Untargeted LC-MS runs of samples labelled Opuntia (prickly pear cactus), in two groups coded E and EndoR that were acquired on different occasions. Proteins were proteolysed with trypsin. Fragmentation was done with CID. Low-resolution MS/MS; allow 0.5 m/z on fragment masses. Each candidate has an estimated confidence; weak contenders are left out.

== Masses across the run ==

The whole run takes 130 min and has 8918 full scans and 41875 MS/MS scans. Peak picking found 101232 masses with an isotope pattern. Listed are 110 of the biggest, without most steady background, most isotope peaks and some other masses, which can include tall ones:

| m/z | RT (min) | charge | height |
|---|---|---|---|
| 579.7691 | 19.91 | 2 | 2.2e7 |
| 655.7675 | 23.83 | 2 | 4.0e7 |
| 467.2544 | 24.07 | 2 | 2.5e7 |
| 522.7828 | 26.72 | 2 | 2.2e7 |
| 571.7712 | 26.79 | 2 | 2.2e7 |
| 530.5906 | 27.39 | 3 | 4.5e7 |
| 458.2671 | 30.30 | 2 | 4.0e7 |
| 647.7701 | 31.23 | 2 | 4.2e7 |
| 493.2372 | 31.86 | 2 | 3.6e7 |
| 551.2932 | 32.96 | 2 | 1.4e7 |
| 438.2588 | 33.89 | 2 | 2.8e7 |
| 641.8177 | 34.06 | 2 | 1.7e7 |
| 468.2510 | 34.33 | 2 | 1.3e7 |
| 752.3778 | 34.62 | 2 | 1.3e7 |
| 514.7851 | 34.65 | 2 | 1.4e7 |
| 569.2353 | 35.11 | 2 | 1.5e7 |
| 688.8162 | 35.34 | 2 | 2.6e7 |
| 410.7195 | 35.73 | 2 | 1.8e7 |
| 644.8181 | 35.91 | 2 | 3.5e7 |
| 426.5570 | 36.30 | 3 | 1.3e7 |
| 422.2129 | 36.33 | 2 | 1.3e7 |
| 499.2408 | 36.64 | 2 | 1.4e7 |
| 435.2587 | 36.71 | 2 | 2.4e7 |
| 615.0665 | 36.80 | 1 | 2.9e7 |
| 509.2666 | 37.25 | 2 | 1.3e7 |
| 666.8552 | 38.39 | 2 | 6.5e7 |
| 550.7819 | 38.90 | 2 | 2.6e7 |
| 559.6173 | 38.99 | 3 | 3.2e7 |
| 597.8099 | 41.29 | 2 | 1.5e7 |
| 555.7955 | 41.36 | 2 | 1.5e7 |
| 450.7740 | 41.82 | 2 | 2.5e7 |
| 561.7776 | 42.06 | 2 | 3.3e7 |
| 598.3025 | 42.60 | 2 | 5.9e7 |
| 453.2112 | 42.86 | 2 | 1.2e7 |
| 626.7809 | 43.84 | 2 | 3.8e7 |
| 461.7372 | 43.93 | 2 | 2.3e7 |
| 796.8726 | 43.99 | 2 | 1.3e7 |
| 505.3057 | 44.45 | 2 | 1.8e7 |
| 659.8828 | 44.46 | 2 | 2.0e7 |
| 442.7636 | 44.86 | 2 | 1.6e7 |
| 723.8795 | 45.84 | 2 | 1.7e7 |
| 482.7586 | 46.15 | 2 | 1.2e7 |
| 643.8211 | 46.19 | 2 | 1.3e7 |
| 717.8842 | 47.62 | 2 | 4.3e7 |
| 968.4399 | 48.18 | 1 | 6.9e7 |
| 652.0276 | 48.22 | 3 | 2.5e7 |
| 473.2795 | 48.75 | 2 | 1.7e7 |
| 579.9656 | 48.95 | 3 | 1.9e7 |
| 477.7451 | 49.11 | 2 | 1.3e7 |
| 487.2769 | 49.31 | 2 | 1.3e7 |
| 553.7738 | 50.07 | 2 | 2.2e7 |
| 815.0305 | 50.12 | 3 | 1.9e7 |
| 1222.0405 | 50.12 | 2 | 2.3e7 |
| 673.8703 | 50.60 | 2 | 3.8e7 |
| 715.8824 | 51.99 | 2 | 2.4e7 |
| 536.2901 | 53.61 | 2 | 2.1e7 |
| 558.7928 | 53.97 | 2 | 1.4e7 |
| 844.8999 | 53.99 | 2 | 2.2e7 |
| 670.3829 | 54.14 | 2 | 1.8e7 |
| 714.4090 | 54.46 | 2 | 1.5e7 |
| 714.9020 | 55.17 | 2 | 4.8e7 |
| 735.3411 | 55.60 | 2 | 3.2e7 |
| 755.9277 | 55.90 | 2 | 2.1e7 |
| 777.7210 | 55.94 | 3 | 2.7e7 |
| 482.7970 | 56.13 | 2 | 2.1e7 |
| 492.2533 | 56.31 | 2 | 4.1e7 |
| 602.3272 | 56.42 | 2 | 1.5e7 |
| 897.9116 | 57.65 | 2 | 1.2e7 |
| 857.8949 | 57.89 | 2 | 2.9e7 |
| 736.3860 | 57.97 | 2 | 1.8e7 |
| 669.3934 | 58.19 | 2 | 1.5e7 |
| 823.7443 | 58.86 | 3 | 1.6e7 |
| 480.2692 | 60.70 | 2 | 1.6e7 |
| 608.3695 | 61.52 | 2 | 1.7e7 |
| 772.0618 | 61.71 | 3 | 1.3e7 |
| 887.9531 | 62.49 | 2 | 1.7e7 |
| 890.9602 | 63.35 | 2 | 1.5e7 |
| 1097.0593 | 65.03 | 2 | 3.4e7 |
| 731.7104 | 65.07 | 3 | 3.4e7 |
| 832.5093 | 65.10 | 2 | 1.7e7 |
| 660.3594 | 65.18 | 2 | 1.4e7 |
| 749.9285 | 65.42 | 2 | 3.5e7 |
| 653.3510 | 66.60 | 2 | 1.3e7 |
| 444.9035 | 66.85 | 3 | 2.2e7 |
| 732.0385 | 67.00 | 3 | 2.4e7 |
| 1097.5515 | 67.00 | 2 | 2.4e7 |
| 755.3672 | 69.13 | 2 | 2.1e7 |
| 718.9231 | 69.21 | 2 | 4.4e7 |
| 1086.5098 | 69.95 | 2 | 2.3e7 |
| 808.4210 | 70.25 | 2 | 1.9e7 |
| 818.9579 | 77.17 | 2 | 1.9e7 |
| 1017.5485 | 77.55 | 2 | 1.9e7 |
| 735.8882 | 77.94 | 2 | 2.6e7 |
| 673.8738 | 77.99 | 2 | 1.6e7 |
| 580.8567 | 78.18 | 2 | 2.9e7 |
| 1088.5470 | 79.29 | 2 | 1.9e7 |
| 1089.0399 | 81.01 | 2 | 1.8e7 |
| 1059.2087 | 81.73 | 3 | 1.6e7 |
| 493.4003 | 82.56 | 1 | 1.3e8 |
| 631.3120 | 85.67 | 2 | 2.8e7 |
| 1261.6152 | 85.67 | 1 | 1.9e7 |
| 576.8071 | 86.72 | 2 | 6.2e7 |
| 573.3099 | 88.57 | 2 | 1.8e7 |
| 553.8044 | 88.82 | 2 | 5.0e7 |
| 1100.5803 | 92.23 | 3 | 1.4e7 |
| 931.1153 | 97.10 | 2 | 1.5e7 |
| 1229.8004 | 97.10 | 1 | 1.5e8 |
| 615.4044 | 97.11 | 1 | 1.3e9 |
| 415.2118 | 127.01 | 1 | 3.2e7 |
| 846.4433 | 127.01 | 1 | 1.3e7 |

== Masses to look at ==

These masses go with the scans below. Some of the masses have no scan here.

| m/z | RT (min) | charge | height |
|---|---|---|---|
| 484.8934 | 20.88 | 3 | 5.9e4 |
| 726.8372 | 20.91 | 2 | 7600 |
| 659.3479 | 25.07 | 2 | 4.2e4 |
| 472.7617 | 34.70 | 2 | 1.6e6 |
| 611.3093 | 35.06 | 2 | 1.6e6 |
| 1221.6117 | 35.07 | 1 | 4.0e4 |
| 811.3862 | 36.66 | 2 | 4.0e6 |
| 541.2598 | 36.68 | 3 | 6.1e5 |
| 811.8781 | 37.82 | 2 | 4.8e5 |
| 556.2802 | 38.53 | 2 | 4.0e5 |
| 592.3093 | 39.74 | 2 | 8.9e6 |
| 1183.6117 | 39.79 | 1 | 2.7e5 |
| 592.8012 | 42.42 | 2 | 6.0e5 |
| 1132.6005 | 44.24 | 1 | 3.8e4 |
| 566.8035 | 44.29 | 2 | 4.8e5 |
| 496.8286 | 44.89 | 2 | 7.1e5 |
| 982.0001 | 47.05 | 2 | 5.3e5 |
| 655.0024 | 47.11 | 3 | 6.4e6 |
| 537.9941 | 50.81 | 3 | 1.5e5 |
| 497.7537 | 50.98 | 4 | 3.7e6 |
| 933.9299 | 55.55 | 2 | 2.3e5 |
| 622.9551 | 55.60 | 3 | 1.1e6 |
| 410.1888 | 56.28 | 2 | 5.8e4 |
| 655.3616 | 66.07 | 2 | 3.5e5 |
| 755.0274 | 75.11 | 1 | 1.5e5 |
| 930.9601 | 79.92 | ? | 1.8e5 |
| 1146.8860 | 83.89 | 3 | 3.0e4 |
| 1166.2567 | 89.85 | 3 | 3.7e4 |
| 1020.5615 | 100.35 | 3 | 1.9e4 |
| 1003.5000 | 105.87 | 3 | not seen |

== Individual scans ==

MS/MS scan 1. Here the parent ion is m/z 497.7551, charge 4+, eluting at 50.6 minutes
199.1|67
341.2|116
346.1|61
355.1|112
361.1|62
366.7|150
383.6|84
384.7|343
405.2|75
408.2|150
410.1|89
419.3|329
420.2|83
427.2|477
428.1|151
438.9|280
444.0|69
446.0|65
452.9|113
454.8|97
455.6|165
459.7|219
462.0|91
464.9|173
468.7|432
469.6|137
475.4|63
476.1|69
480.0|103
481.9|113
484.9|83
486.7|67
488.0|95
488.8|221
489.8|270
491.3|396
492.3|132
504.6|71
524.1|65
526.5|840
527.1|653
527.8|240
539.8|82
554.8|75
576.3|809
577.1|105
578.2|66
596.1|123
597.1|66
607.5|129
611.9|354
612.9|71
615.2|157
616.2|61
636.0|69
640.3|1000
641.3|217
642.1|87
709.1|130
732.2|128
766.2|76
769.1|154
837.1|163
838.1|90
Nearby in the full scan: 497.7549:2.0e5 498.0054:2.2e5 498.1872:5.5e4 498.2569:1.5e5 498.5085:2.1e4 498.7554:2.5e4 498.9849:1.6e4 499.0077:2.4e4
Peak labels:
- 491.3: y9(2+)
- 527.1: y10(2+) +A
- 576.3: y11(2+) +V
- 611.9: y12(2+) +A
- 640.3: y13(2+) +G
- 427.2: y13(3+)
- 766.2: b7
- 419.3: b8(2+) +A
- 468.7: b9(2+) +V
- 504.6: b10(2+) +A
- 539.8: b11(2+) +A
- 384.7: y11(3+) or y6(2+)
Top candidate: EHLSELGAVAAAAFAHHEK
Conf.: 0.99

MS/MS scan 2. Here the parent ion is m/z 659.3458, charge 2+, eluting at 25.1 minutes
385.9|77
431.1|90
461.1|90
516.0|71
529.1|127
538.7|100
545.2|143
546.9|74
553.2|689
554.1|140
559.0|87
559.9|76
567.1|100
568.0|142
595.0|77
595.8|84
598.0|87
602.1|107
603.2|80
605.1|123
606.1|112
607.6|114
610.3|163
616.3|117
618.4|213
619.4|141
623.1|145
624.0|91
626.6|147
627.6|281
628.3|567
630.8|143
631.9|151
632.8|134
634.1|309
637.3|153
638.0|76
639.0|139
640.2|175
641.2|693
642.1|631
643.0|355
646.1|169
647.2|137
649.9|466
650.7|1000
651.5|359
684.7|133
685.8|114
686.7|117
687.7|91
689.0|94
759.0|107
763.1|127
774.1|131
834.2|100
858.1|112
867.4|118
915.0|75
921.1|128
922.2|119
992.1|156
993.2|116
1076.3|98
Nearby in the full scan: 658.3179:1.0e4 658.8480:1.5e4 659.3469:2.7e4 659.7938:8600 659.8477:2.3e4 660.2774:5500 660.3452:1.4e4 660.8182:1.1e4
Peak labels:
- 553.2: y9(2+)
- 650.7: precursor-H2O(2+)
Top candidate: VLLAM(ox)QDQQQK
Conf.: 0.98

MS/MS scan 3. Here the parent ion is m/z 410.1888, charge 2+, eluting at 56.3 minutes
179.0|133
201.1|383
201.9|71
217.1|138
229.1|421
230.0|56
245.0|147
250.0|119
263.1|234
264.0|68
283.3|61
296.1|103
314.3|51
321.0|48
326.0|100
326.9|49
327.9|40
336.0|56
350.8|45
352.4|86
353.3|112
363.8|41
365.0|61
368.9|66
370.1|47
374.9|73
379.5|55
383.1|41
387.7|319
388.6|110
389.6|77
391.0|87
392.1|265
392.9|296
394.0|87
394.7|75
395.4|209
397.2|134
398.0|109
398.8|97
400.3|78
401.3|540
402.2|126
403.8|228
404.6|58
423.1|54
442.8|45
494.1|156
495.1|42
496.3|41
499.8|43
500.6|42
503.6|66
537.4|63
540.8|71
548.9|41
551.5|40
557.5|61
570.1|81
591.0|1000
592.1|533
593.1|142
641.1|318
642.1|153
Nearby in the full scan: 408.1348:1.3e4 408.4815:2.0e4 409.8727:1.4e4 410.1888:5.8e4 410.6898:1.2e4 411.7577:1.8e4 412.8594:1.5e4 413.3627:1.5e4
Peak labels:
- 179.0: y1 +C(cam)
- 250.0: y2 +A
- 397.2: y3 +F
- 494.1: y4 +P
- 591.0: y5 +P
- 229.1: b2 +DL
- 326.0: b3 +P
- 423.1: b4 +P
- 570.1: b5 +F
- 641.1: b6 +A
- 201.1: a2
- 401.3: precursor-H2O(2+)
- 495.1: y4 M+1
- 642.1: b6 M+1
Top candidate: DLPPFAC(cam)
Conf.: 0.95

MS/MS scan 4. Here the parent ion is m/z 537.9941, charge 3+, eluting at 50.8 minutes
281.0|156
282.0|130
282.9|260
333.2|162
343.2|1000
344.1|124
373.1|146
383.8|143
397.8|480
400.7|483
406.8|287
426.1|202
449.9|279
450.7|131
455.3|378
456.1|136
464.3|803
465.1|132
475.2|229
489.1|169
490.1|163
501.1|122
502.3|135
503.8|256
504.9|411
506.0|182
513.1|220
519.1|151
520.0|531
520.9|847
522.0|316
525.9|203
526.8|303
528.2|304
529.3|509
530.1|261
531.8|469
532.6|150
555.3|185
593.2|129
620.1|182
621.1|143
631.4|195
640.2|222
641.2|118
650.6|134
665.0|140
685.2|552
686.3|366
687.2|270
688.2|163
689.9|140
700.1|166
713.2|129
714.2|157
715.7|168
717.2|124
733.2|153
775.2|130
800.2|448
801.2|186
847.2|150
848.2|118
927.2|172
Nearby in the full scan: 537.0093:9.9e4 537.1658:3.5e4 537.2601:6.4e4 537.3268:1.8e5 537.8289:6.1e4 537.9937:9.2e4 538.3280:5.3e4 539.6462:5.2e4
Peak labels:
- 333.2: y3 +VSK
- 489.1: y5 +GV
- 685.2: y7 +PV
- 800.2: y8 +D
- 400.7: y8(2+)
- 529.3: y11(2+) +GTV
- 555.3: b5
- 713.2: b7 +GT
- 406.8: b8(2+) +V
- 927.2: b9 +D
- 464.3: b9(2+)
- 640.2: b13(2+)
- 689.9: b14(2+) +V
- 397.8: b8-H2O(2+)
- 455.3: b9-H2O(2+)
- 343.2: b3 or y7(2+)
- 733.2: b15(2+) or y15-H2O(2+)
- 531.8: precursor-H2O(3+)
- 801.2: y8 M+1
Top candidate: KLTVIGTVDPVGVVSK
Conf.: 0.98

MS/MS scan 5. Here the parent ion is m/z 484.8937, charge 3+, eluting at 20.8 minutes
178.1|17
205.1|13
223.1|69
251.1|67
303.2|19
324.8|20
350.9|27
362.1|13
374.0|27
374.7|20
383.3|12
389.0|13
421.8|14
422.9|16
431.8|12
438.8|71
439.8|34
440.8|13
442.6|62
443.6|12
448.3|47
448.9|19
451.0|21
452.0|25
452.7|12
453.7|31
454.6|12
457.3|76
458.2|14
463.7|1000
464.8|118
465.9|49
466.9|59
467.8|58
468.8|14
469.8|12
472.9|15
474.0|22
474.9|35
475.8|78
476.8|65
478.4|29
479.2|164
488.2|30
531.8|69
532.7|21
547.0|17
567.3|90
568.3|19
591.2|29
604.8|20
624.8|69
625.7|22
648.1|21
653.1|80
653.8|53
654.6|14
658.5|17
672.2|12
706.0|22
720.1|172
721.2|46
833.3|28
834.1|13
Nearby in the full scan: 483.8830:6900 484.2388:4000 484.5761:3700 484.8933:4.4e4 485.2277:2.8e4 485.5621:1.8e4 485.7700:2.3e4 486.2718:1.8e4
Peak labels:
- 438.8: y7(2+)
- 488.2: y8(2+) +V
- 531.8: y9(2+) +S
- 567.3: y10(2+) +A
- 478.4: b5
- 453.7: b9(2+)
Top candidate: M(ox)GDASVEVTDEKR
Conf.: 0.99

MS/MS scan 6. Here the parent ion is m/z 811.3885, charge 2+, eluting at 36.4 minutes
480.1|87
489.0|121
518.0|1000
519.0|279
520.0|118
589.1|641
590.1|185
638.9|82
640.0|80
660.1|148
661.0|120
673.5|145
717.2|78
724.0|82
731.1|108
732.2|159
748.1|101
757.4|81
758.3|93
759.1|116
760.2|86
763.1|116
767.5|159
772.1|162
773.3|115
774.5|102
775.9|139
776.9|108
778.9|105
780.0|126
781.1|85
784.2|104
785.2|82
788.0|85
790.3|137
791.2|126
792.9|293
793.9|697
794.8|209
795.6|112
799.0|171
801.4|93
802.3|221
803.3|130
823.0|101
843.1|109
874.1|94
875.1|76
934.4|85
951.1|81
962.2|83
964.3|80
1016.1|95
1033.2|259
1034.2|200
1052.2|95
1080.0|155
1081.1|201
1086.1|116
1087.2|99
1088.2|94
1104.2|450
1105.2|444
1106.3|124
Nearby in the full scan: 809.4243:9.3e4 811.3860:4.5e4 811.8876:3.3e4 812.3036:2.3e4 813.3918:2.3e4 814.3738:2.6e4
Peak labels:
- 518.0: y4
- 589.1: y5 +A
- 660.1: y6 +A
- 823.0: y7 +Y
- 951.1: y8 +Q
- 799.0: b8
- 962.2: b9 +Y
- 1033.2: b10 +A
- 1104.2: b11 +A
- 802.3: precursor-H2O(2+)
- 519.0: y4 M+1
- 590.1: y5 M+1
- 1034.2: b10 M+1
Top candidate: AQASALEQYAAPNC(cam)K
Conf.: 0.99

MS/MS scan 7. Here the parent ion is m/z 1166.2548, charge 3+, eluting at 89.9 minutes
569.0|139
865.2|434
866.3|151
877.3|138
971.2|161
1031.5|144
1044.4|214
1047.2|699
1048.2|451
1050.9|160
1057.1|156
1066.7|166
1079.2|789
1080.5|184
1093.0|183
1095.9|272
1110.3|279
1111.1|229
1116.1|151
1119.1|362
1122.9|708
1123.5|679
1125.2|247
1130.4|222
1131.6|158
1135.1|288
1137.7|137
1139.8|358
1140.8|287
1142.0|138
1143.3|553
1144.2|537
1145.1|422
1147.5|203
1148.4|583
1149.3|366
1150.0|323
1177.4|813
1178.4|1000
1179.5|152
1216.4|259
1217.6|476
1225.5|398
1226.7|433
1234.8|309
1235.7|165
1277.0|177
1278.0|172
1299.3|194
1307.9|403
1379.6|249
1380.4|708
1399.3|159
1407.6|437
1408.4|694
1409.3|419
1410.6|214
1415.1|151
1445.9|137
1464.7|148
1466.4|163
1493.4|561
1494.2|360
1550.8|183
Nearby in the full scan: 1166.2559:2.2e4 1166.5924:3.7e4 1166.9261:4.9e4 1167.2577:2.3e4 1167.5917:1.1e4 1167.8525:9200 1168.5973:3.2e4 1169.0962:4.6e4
Peak labels:
- 1044.4: y19(2+)
- 1177.4: y22(2+) +GPL
- 1307.9: y24(2+) +FL
- 1379.6: y26(2+) +GS
- 1408.4: y27(2+) +G
- 1464.7: y28(2+) +I
- 1493.4: y29(2+) +G
- 1225.5: b24(2+)
- 1399.3: y27-H2O(2+)
Top candidate: DVIAIGIGGSFLGPLFVHNALQTEPEAAEC(cam)ASGR
Conf.: 0.90

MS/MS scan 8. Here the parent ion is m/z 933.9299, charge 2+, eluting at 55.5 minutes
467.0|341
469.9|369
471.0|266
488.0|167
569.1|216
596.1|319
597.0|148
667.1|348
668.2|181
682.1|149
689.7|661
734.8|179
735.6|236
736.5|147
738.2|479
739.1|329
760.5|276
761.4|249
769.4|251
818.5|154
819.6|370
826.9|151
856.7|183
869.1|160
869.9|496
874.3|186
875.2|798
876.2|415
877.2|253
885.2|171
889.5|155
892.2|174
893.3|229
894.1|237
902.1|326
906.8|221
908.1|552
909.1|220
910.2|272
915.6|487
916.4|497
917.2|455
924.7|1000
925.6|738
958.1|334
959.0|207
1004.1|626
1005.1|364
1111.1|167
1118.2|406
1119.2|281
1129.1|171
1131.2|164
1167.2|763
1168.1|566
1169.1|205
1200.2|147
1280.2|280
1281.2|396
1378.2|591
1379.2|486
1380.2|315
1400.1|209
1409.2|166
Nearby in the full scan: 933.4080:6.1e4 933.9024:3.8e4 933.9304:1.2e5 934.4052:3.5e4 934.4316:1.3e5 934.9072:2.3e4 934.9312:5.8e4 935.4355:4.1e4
Peak labels:
- 467.0: y3 +YER
- 596.1: y4 +E
- 667.1: y5 +A
- 738.2: y6 +A
- 875.2: y7 +H
- 1004.1: y8 +E
- 1167.2: y9 +Y
- 769.4: y12(2+) +QEL
- 569.1: b5-H2O
- 682.1: b6-H2O
- 924.7: precursor-H2O(2+)
- 597.0: y4 M+1
- 668.2: y5 M+1
- 876.2: y7 M+1
- 1005.1: y8 M+1
- 1168.1: y9 M+1
Top candidate: ETVQELYEHAAEYER
Conf.: 0.99

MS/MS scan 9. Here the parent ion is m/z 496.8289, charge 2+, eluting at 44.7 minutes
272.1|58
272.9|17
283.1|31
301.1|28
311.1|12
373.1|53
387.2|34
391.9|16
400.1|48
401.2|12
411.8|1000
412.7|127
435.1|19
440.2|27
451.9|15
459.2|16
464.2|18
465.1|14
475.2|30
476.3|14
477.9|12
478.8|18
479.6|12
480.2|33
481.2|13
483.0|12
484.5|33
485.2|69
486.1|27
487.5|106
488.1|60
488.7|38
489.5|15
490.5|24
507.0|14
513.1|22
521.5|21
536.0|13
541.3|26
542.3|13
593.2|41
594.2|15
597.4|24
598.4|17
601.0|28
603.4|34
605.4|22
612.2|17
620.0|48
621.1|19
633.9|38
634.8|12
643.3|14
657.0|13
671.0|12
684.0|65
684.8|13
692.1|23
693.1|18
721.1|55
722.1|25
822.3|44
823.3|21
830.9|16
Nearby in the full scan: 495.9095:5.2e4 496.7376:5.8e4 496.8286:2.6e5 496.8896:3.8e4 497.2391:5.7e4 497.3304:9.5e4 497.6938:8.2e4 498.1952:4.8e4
Peak labels:
- 301.1: y3 +PGK
- 400.1: y4 +V
- 513.1: y5 +I
- 411.8: y8(2+) +PIV
- 480.2: b5
- 283.1: y3-H2O
- 487.5: precursor-H2O(2+)
- 401.2: y4 M+1
- 481.2: b5 M+1
Top candidate: VAPIVIVPGK
Conf.: 0.98

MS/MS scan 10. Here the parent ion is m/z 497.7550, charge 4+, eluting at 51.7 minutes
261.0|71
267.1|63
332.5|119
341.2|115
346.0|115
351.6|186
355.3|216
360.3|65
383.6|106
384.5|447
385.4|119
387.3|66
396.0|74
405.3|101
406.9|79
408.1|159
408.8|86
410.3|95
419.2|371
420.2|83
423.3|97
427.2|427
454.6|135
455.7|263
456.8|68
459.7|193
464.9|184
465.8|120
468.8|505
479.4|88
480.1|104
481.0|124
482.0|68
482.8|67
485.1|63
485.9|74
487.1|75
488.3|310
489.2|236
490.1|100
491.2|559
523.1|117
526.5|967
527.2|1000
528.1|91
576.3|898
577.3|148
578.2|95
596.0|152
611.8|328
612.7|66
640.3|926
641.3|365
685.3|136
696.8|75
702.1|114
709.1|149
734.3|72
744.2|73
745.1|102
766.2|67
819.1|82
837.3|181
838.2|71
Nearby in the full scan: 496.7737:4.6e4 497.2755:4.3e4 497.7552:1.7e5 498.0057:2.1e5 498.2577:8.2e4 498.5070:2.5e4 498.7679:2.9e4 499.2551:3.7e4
The same precursor as scan 1. The peaks in common include that scan's b8(2+), b9(2+), y9(2+), y10(2+), y11(2+), y12(2+), y13(2+) and y13(3+).
Peak labels:
- 455.7: y8(2+)
- 491.2: y9(2+) +A
- 527.2: y10(2+) +A
- 351.6: y10(3+)
- 576.3: y11(2+) +V
- 611.8: y12(2+) +A
- 640.3: y13(2+) +G
- 427.2: y13(3+)
- 696.8: y14(2+) +L
- 267.1: b2 +EH
- 596.0: b5 +LSE
- 709.1: b6 +L
- 355.3: b6(2+)
- 766.2: b7 +G
- 383.6: b7(2+)
- 837.3: b8 +A
- 419.2: b8(2+)
- 468.8: b9(2+) +V
- 396.0: y3-NH3
- 459.7: b9-H2O(2+)
- 384.5: y11(3+) or y6(2+)
- 838.2: b8 M+1
Top candidate: EHLSELGAVAAAAFAHHEK
Conf.: 0.99

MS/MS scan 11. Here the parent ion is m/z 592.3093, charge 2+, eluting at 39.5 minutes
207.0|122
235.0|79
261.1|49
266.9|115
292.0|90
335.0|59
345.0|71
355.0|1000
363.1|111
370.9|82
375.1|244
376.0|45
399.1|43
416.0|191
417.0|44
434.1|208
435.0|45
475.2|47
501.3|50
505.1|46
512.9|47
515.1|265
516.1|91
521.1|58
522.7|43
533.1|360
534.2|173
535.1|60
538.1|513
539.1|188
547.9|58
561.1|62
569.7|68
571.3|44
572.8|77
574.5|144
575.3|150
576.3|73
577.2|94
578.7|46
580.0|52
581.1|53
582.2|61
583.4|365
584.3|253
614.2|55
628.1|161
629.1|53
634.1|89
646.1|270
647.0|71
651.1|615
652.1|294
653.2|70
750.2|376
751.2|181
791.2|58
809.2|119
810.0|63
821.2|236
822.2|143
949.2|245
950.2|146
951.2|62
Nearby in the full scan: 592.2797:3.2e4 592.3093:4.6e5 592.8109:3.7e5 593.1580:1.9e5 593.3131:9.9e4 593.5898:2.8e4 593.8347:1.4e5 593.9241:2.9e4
Peak labels:
- 261.1: y2 +NK
- 375.1: y3 +N
- 538.1: y4 +Y
- 651.1: y5 +I
- 750.2: y6 +V
- 821.2: y7 +A
- 949.2: y9 +GA
- 475.2: y9(2+)
- 235.0: b2 +SF
- 292.0: b3 +G
- 363.1: b4 +A
- 434.1: b5 +A
- 533.1: b6 +V
- 646.1: b7 +I
- 809.2: b8 +Y
- 634.1: y5-NH3
- 345.0: b4-H2O
- 416.0: b5-H2O
- 515.1: b6-H2O
- 628.1: b7-H2O
- 791.2: b8-H2O
- 207.0: a2
- 335.0: a4
- 505.1: a6
- 583.4: precursor-H2O(2+)
- 376.0: y3 M+1
- 417.0: b5-H2O M+1
- 435.0: b5 M+1
- 516.1: b6-H2O M+1
- 534.2: b6 M+1
- 539.1: y4 M+1
- 629.1: b7-H2O M+1
- 647.0: b7 M+1
- 652.1: y5 M+1
- 751.2: y6 M+1
- 810.0: b8 M+1
- 822.2: y7 M+1
- 950.2: y9 M+1
Top candidate: SFGAAVIYNNK
Conf.: 0.99

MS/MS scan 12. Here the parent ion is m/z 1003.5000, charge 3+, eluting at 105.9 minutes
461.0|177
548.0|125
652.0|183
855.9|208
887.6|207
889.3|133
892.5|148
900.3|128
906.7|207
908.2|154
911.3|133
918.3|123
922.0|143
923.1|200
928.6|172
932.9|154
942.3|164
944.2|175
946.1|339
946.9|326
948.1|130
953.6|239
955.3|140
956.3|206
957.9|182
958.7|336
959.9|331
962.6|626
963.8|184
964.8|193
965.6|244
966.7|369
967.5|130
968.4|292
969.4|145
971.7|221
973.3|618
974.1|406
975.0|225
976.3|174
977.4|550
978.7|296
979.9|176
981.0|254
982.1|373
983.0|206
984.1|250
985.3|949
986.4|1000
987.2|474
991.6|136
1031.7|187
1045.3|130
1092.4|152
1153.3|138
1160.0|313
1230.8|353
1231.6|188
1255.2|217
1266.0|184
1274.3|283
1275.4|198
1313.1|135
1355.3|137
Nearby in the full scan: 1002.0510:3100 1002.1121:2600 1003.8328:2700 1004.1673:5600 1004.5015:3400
Peak labels: none
Top candidate: unassigned

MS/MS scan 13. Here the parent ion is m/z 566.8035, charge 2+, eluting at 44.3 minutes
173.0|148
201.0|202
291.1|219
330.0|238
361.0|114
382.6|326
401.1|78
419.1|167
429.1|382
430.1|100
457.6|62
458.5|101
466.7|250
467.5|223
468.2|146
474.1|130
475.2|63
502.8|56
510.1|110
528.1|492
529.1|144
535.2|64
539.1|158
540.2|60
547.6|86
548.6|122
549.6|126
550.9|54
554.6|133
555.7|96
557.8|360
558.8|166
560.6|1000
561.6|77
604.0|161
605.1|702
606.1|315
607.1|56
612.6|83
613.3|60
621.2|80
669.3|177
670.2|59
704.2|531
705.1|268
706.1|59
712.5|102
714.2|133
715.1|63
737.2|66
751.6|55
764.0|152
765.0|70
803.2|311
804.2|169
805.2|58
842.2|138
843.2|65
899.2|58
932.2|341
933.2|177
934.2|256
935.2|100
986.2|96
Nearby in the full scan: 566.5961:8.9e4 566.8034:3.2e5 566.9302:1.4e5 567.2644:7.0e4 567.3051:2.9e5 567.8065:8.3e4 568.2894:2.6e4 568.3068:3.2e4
Peak labels:
- 291.1: y3 +GSK
- 419.1: y4 +Q
- 605.1: y5 +W
- 704.2: y6 +V
- 803.2: y7 +V
- 932.2: y8 +E
- 466.7: y8(2+)
- 201.0: b2 +SL
- 330.0: b3 +E
- 429.1: b4 +V
- 528.1: b5 +V
- 714.2: b6 +W
- 842.2: b7 +Q
- 899.2: b8 +G
- 986.2: b9 +S
- 457.6: y8-H2O(2+)
- 510.1: b5-H2O
- 173.0: a2
- 557.8: precursor-H2O(2+)
- 430.1: b4 M+1
- 529.1: b5 M+1
- 606.1: y5 M+1
- 705.1: y6 M+1
- 715.1: b6 M+1
- 804.2: y7 M+1
- 843.2: b7 M+1
- 933.2: y8 M+1
Top candidate: SLEVVWQGSK
Conf.: 0.99

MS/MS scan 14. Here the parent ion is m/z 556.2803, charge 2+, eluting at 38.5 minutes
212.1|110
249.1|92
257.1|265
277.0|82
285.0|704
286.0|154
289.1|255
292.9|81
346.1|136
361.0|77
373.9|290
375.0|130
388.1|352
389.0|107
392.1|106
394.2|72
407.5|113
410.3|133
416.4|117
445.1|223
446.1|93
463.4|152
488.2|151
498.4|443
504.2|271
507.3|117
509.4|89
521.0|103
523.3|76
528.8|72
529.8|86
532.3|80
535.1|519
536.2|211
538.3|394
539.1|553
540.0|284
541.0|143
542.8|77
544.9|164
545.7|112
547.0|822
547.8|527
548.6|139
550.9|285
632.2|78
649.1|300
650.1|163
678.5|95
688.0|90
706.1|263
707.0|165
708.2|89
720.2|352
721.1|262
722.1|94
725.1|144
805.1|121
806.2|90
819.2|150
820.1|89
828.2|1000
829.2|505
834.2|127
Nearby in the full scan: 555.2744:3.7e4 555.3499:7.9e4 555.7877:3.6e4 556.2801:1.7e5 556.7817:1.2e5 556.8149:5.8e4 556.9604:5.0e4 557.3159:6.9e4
Peak labels:
- 289.1: y2 +NR
- 388.1: y3 +V
- 535.1: y4 +F
- 649.1: y5 +N
- 720.2: y6 +A
- 361.0: y6(2+)
- 819.2: y7 +V
- 410.3: y7(2+)
- 292.9: b2 +EY
- 392.1: b3 +V
- 632.2: y5-NH3
- 373.9: b3-H2O
- 445.1: b4-H2O
- 547.0: precursor-H2O(2+)
- 389.0: y3 M+1
- 446.1: b4-H2O M+1
- 536.2: y4 M+1
- 650.1: y5 M+1
- 820.1: y7 M+1
Top candidate: EYVANFVNR
Conf.: 0.99

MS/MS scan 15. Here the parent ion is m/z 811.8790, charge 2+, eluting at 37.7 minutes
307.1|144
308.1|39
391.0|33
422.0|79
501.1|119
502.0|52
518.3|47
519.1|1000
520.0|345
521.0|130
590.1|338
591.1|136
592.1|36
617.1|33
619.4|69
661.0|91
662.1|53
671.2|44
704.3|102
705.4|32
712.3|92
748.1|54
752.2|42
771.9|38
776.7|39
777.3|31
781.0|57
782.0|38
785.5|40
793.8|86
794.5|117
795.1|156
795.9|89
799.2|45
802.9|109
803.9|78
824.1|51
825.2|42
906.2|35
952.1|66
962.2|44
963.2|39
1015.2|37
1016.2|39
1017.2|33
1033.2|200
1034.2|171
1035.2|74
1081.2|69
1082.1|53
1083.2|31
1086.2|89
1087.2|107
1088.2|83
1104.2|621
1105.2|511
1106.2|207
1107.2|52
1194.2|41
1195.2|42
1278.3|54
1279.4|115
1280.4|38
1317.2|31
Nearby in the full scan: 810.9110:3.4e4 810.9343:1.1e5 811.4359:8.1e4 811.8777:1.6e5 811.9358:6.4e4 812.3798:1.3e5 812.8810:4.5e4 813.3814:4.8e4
Compared with scan 6, this peptide measures about 0.98 Da heavier. Recurring here: that scan's b8, b9, b10 and b11.
Peak labels:
- 307.1: y2 +C(cam)K
- 422.0: y3 +N(deam)
- 519.1: y4 +P
- 590.1: y5 +A
- 661.0: y6 +A
- 824.1: y7 +Y
- 952.1: y8 +Q
- 1081.2: y9 +E
- 712.3: y13(2+)
- 671.2: b7
- 799.2: b8 +Q
- 962.2: b9 +Y
- 1033.2: b10 +A
- 1104.2: b11 +A
- 501.1: y4-H2O
- 1016.2: b10-NH3
- 1086.2: b11-H2O
- 1087.2: b11-NH3
- 802.9: precursor-H2O(2+)
- 520.0: y4 M+1
- 591.1: y5 M+1
- 1082.1: y9 M+1
- 1088.2: b11-NH3 M+1
- 1105.2: b11 M+1
Top candidate: AQASALEQYAAPN(deam)C(cam)K
Conf.: 0.60

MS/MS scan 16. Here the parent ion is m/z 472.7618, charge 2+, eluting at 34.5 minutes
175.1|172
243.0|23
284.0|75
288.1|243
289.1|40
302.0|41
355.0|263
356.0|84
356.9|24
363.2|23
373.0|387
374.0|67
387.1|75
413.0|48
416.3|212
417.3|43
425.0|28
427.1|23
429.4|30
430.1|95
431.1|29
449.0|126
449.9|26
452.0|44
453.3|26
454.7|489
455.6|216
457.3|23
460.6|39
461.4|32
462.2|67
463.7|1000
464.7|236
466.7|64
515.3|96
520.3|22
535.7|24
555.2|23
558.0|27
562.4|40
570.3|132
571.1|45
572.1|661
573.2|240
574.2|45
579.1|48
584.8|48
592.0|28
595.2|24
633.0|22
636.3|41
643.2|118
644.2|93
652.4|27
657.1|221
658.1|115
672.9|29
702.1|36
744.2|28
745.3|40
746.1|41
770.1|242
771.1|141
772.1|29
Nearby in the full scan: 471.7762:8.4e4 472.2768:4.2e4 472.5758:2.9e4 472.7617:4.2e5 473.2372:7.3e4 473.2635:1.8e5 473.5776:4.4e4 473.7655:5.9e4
Peak labels:
- 175.1: y1 +R
- 288.1: y2 +L
- 387.1: y3 +V
- 515.3: y4 +Q
- 643.2: y5 +Q
- 302.0: b3 +TAE
- 430.1: b4 +Q
- 657.1: b6 +QV
- 284.0: b3-H2O
- 413.0: b4-NH3
- 463.7: precursor-H2O(2+)
- 431.1: b4 M+1
- 658.1: b6 M+1
Top candidate: TAEQQVLR
Conf.: 0.35
Other contenders: TVTNVGTPR, probability 0.20

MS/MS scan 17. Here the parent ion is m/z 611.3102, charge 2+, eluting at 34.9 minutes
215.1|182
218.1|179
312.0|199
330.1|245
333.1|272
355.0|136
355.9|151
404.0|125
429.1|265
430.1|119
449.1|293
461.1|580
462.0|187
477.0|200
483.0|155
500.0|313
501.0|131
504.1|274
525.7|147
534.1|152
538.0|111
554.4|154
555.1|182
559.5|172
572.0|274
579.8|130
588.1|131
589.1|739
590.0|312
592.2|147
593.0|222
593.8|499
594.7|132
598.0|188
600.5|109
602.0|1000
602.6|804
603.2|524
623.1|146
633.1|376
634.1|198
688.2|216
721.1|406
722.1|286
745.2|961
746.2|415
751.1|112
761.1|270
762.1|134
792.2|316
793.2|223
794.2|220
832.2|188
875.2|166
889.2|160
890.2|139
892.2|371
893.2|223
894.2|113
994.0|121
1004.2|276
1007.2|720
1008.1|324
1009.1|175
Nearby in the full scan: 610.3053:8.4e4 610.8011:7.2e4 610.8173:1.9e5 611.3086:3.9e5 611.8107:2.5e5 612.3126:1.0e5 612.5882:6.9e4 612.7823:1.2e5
Peak labels:
- 218.1: y2 +AK
- 333.1: y3 +D
- 404.0: y4 +A
- 461.1: y5 +G
- 589.1: y6 +Q
- 688.2: y7 +V
- 745.2: y8 +G
- 892.2: y9 +F
- 1007.2: y10 +D
- 504.1: y10(2+)
- 215.1: b2 +LT
- 330.1: b3 +D
- 477.0: b4 +F
- 534.1: b5 +G
- 633.1: b6 +V
- 761.1: b7 +Q
- 889.2: b9 +GA
- 1004.2: b10 +D
- 572.0: y6-NH3
- 312.0: b3-H2O
- 449.1: a4
- 602.0: precursor-H2O(2+)
- 462.0: y5 M+1
- 590.0: y6 M+1
- 634.1: b6 M+1
- 746.2: y8 M+1
- 762.1: b7 M+1
- 893.2: y9 M+1
- 1008.1: y10 M+1
Top candidate: LTDFGVQGADAK
Conf.: 0.99

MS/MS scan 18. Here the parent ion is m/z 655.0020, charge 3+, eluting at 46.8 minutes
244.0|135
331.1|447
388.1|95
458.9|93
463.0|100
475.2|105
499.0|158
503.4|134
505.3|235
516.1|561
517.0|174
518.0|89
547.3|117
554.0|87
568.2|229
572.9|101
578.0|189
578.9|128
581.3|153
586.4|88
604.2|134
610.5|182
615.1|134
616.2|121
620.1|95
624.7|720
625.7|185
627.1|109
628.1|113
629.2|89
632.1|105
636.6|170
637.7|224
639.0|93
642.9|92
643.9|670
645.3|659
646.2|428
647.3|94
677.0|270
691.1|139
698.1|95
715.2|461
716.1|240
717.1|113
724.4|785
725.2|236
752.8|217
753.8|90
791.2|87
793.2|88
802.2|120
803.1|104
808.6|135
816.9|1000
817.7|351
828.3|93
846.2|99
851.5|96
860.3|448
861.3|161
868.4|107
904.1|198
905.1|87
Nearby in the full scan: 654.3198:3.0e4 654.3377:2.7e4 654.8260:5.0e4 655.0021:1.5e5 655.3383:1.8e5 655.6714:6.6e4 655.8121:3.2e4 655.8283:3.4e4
Peak labels:
- 244.0: y2 +PK
- 331.1: y3 +S
- 516.1: y5 +GQ
- 643.9: y6 +Q
- 715.2: y7 +A
- 828.3: y8 +L
- 581.3: y11(2+) +FGE
- 637.7: y12(2+) +L
- 802.2: b7
- 475.2: b8(2+) +F
- 568.2: b10(2+) +GE
- 624.7: b11(2+) +L
- 724.4: b13(2+) +AQ
- 752.8: b14(2+) +G
- 816.9: b15(2+) +Q
- 860.3: b16(2+) +S
- 517.0: y5 M+1
- 716.1: y7 M+1
Top candidate: YDKNPALFGELAQGQSPK
Conf.: 0.99

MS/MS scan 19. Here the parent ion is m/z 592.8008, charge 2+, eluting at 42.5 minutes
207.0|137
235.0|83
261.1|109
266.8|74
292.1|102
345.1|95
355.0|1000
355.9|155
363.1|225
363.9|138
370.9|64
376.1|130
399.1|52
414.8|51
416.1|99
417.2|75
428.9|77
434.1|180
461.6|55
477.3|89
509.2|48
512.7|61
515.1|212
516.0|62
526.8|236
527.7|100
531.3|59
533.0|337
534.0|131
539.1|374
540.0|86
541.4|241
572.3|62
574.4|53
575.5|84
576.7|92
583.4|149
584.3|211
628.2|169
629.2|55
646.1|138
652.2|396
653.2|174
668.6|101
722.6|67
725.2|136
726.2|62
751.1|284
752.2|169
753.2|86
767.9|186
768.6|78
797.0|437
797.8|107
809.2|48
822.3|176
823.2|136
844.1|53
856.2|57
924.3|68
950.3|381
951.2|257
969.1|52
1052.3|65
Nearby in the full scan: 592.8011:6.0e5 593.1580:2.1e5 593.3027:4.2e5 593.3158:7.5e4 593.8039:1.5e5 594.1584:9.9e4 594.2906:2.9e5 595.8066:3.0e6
Compared with scan 11, the neutral mass is about 0.98 Da heavier. Recurring here: scan 11's b2, b3, b4, b5, b6, b7, b8 and y2.
Peak labels:
- 261.1: y2 +NK
- 376.1: y3 +N(deam)
- 539.1: y4 +Y
- 652.2: y5 +I
- 751.1: y6 +V
- 822.3: y7 +A
- 950.3: y9 +GA
- 235.0: b2 +SF
- 292.1: b3 +G
- 363.1: b4 +A
- 434.1: b5 +A
- 533.0: b6 +V
- 646.1: b7 +I
- 809.2: b8 +Y
- 924.3: b9 +N(deam)
- 345.1: b4-H2O
- 416.1: b5-H2O
- 515.1: b6-H2O
- 628.2: b7-H2O
- 207.0: a2
- 516.0: b6-H2O M+1
- 534.0: b6 M+1
- 540.0: y4 M+1
- 629.2: b7-H2O M+1
- 653.2: y5 M+1
- 752.2: y6 M+1
- 951.2: y9 M+1
Top candidate: SFGAAVIYN(deam)NK
Conf.: 0.90
Other contenders: SFGAAVIYNN(deam)K, probability 0.05

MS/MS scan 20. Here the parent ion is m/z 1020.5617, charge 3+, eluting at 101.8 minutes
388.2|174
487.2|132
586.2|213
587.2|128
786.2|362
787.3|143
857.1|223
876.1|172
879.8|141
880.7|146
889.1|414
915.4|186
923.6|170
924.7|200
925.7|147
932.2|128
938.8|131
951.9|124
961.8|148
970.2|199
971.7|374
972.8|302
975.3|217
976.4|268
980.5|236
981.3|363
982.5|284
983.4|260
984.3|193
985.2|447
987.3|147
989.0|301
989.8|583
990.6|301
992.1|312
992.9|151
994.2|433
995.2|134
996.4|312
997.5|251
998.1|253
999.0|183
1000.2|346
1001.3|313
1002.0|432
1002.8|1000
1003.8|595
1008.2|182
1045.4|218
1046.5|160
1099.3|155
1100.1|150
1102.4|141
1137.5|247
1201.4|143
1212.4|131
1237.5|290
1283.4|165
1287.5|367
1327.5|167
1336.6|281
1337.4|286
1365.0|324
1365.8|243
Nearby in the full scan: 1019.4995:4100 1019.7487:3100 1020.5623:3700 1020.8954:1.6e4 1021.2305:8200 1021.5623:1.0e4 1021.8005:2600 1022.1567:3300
Peak labels:
- 388.2: y4
- 487.2: y5 +V
- 586.2: y6 +V
- 786.2: y8 +EA
- 889.1: b18(2+)
- 924.7: b19(2+) +A
- 981.3: b20(2+) +I
- 1102.4: b22(2+) +EI
- 1137.5: b23(2+) +A
- 1287.5: b26(2+) +EAV
- 1336.6: b27(2+) +V
- 1365.0: b28(2+) +G
- 787.3: y8 M+1
Top candidate: VTVTPHLGASTVEAQEGVAIEIAEAVVGALK
Conf.: 0.90

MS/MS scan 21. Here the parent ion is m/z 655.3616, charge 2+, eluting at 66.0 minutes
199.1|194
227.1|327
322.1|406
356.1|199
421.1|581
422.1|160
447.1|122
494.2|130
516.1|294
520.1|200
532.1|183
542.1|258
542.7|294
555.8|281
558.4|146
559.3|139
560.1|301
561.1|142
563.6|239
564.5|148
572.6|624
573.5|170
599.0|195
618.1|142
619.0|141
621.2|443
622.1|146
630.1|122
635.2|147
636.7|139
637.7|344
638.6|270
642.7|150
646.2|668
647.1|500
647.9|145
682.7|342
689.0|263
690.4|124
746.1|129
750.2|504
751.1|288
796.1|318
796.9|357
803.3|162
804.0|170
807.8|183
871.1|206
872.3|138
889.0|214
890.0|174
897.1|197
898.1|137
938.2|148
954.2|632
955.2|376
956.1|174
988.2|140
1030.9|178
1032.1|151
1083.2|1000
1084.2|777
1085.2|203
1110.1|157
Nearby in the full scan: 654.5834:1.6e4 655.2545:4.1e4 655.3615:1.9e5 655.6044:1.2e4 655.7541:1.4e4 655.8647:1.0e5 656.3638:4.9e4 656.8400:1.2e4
Peak labels:
- 322.1: y2 +FR
- 421.1: y3 +V
- 520.1: y4 +V
- 621.2: y5 +T
- 750.2: y6 +E
- 954.2: y8 +GF
- 1083.2: y9 +E
- 227.1: b2 +II
- 356.1: b3 +E
- 560.1: b5 +GF
- 689.0: b6 +E
- 988.2: b9 +TVV
- 199.1: a2
- 542.1: b5-H2O or y9(2+)
- 646.2: precursor-H2O(2+)
- 422.1: y3 M+1
- 561.1: b5 M+1
- 622.1: y5 M+1
- 751.1: y6 M+1
- 955.2: y8 M+1
- 1084.2: y9 M+1
Top candidate: IIEGFETVVFR
Conf.: 0.99

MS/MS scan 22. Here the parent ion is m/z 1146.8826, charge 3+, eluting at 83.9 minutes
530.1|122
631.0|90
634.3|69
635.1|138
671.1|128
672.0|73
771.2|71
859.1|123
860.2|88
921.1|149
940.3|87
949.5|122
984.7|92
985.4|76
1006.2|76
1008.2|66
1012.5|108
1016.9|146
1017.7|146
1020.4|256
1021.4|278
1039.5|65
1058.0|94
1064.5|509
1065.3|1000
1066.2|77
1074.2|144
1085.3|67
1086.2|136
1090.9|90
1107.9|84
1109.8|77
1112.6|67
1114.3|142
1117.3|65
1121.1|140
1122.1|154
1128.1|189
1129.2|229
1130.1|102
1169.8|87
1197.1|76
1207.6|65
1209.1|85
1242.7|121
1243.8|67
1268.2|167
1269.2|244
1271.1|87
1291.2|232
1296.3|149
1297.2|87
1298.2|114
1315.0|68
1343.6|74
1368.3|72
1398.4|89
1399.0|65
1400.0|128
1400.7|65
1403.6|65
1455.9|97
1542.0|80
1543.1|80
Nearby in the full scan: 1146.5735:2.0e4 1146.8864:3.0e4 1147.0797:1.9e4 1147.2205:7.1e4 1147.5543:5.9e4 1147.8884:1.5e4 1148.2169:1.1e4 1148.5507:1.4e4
Peak labels:
- 530.1: y4
- 631.0: y5 +T
- 859.1: y7 +EV
- 1268.2: y11
- 771.2: y14(2+) +AAM
- 921.1: b17(2+)
- 949.5: b18(2+) +G
- 984.7: b19(2+) +A
- 1020.4: b20(2+) +A
- 1086.2: b21(2+) +M
- 1298.2: b12-H2O or y25(2+)
- 860.2: y7 M+1
Top candidate: LM(ox)NEPIEGDEGDILGQLGAAMPQAIEVTPEER
Conf.: 0.90

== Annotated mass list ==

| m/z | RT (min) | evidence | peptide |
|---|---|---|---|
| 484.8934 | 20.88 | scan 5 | M(ox)GDASVEVTDEKR |
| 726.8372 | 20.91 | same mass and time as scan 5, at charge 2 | M(ox)GDASVEVTDEKR |
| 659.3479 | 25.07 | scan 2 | VLLAM(ox)QDQQQK |
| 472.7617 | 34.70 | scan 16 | TAEQQVLR (only a guess) |
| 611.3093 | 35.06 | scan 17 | LTDFGVQGADAK |
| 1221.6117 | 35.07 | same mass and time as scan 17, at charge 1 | LTDFGVQGADAK |
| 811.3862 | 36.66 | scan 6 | AQASALEQYAAPNC(cam)K |
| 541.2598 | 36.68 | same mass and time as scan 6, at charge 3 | AQASALEQYAAPNC(cam)K |
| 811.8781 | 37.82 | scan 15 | AQASALEQYAAPN(deam)C(cam)K (uncertain) |
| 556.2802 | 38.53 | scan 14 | EYVANFVNR |
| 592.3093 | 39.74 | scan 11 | SFGAAVIYNNK |
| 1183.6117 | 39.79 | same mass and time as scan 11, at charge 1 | SFGAAVIYNNK |
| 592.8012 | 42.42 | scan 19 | SFGAAVIYN(deam)NK (site uncertain) |
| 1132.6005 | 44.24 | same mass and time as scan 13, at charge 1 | SLEVVWQGSK |
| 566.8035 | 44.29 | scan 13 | SLEVVWQGSK |
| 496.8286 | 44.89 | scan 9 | VAPIVIVPGK |
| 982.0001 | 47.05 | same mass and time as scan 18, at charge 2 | YDKNPALFGELAQGQSPK |
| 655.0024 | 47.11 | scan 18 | YDKNPALFGELAQGQSPK |
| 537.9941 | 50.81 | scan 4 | KLTVIGTVDPVGVVSK |
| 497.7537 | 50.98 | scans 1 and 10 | EHLSELGAVAAAAFAHHEK |
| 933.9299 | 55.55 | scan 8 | ETVQELYEHAAEYER |
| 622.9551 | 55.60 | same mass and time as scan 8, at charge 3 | ETVQELYEHAAEYER |
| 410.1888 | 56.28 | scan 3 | DLPPFAC(cam) |
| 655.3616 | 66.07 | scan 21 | IIEGFETVVFR |
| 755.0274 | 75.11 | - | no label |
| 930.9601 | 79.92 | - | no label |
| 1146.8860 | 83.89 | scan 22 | LM(ox)NEPIEGDEGDILGQLGAAMPQAIEVTPEER |
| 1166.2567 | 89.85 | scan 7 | DVIAIGIGGSFLGPLFVHNALQTEPEAAEC(cam)ASGR |
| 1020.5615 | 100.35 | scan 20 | VTVTPHLGASTVEAQEGVAIEIAEAVVGALK |
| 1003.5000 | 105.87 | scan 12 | no label |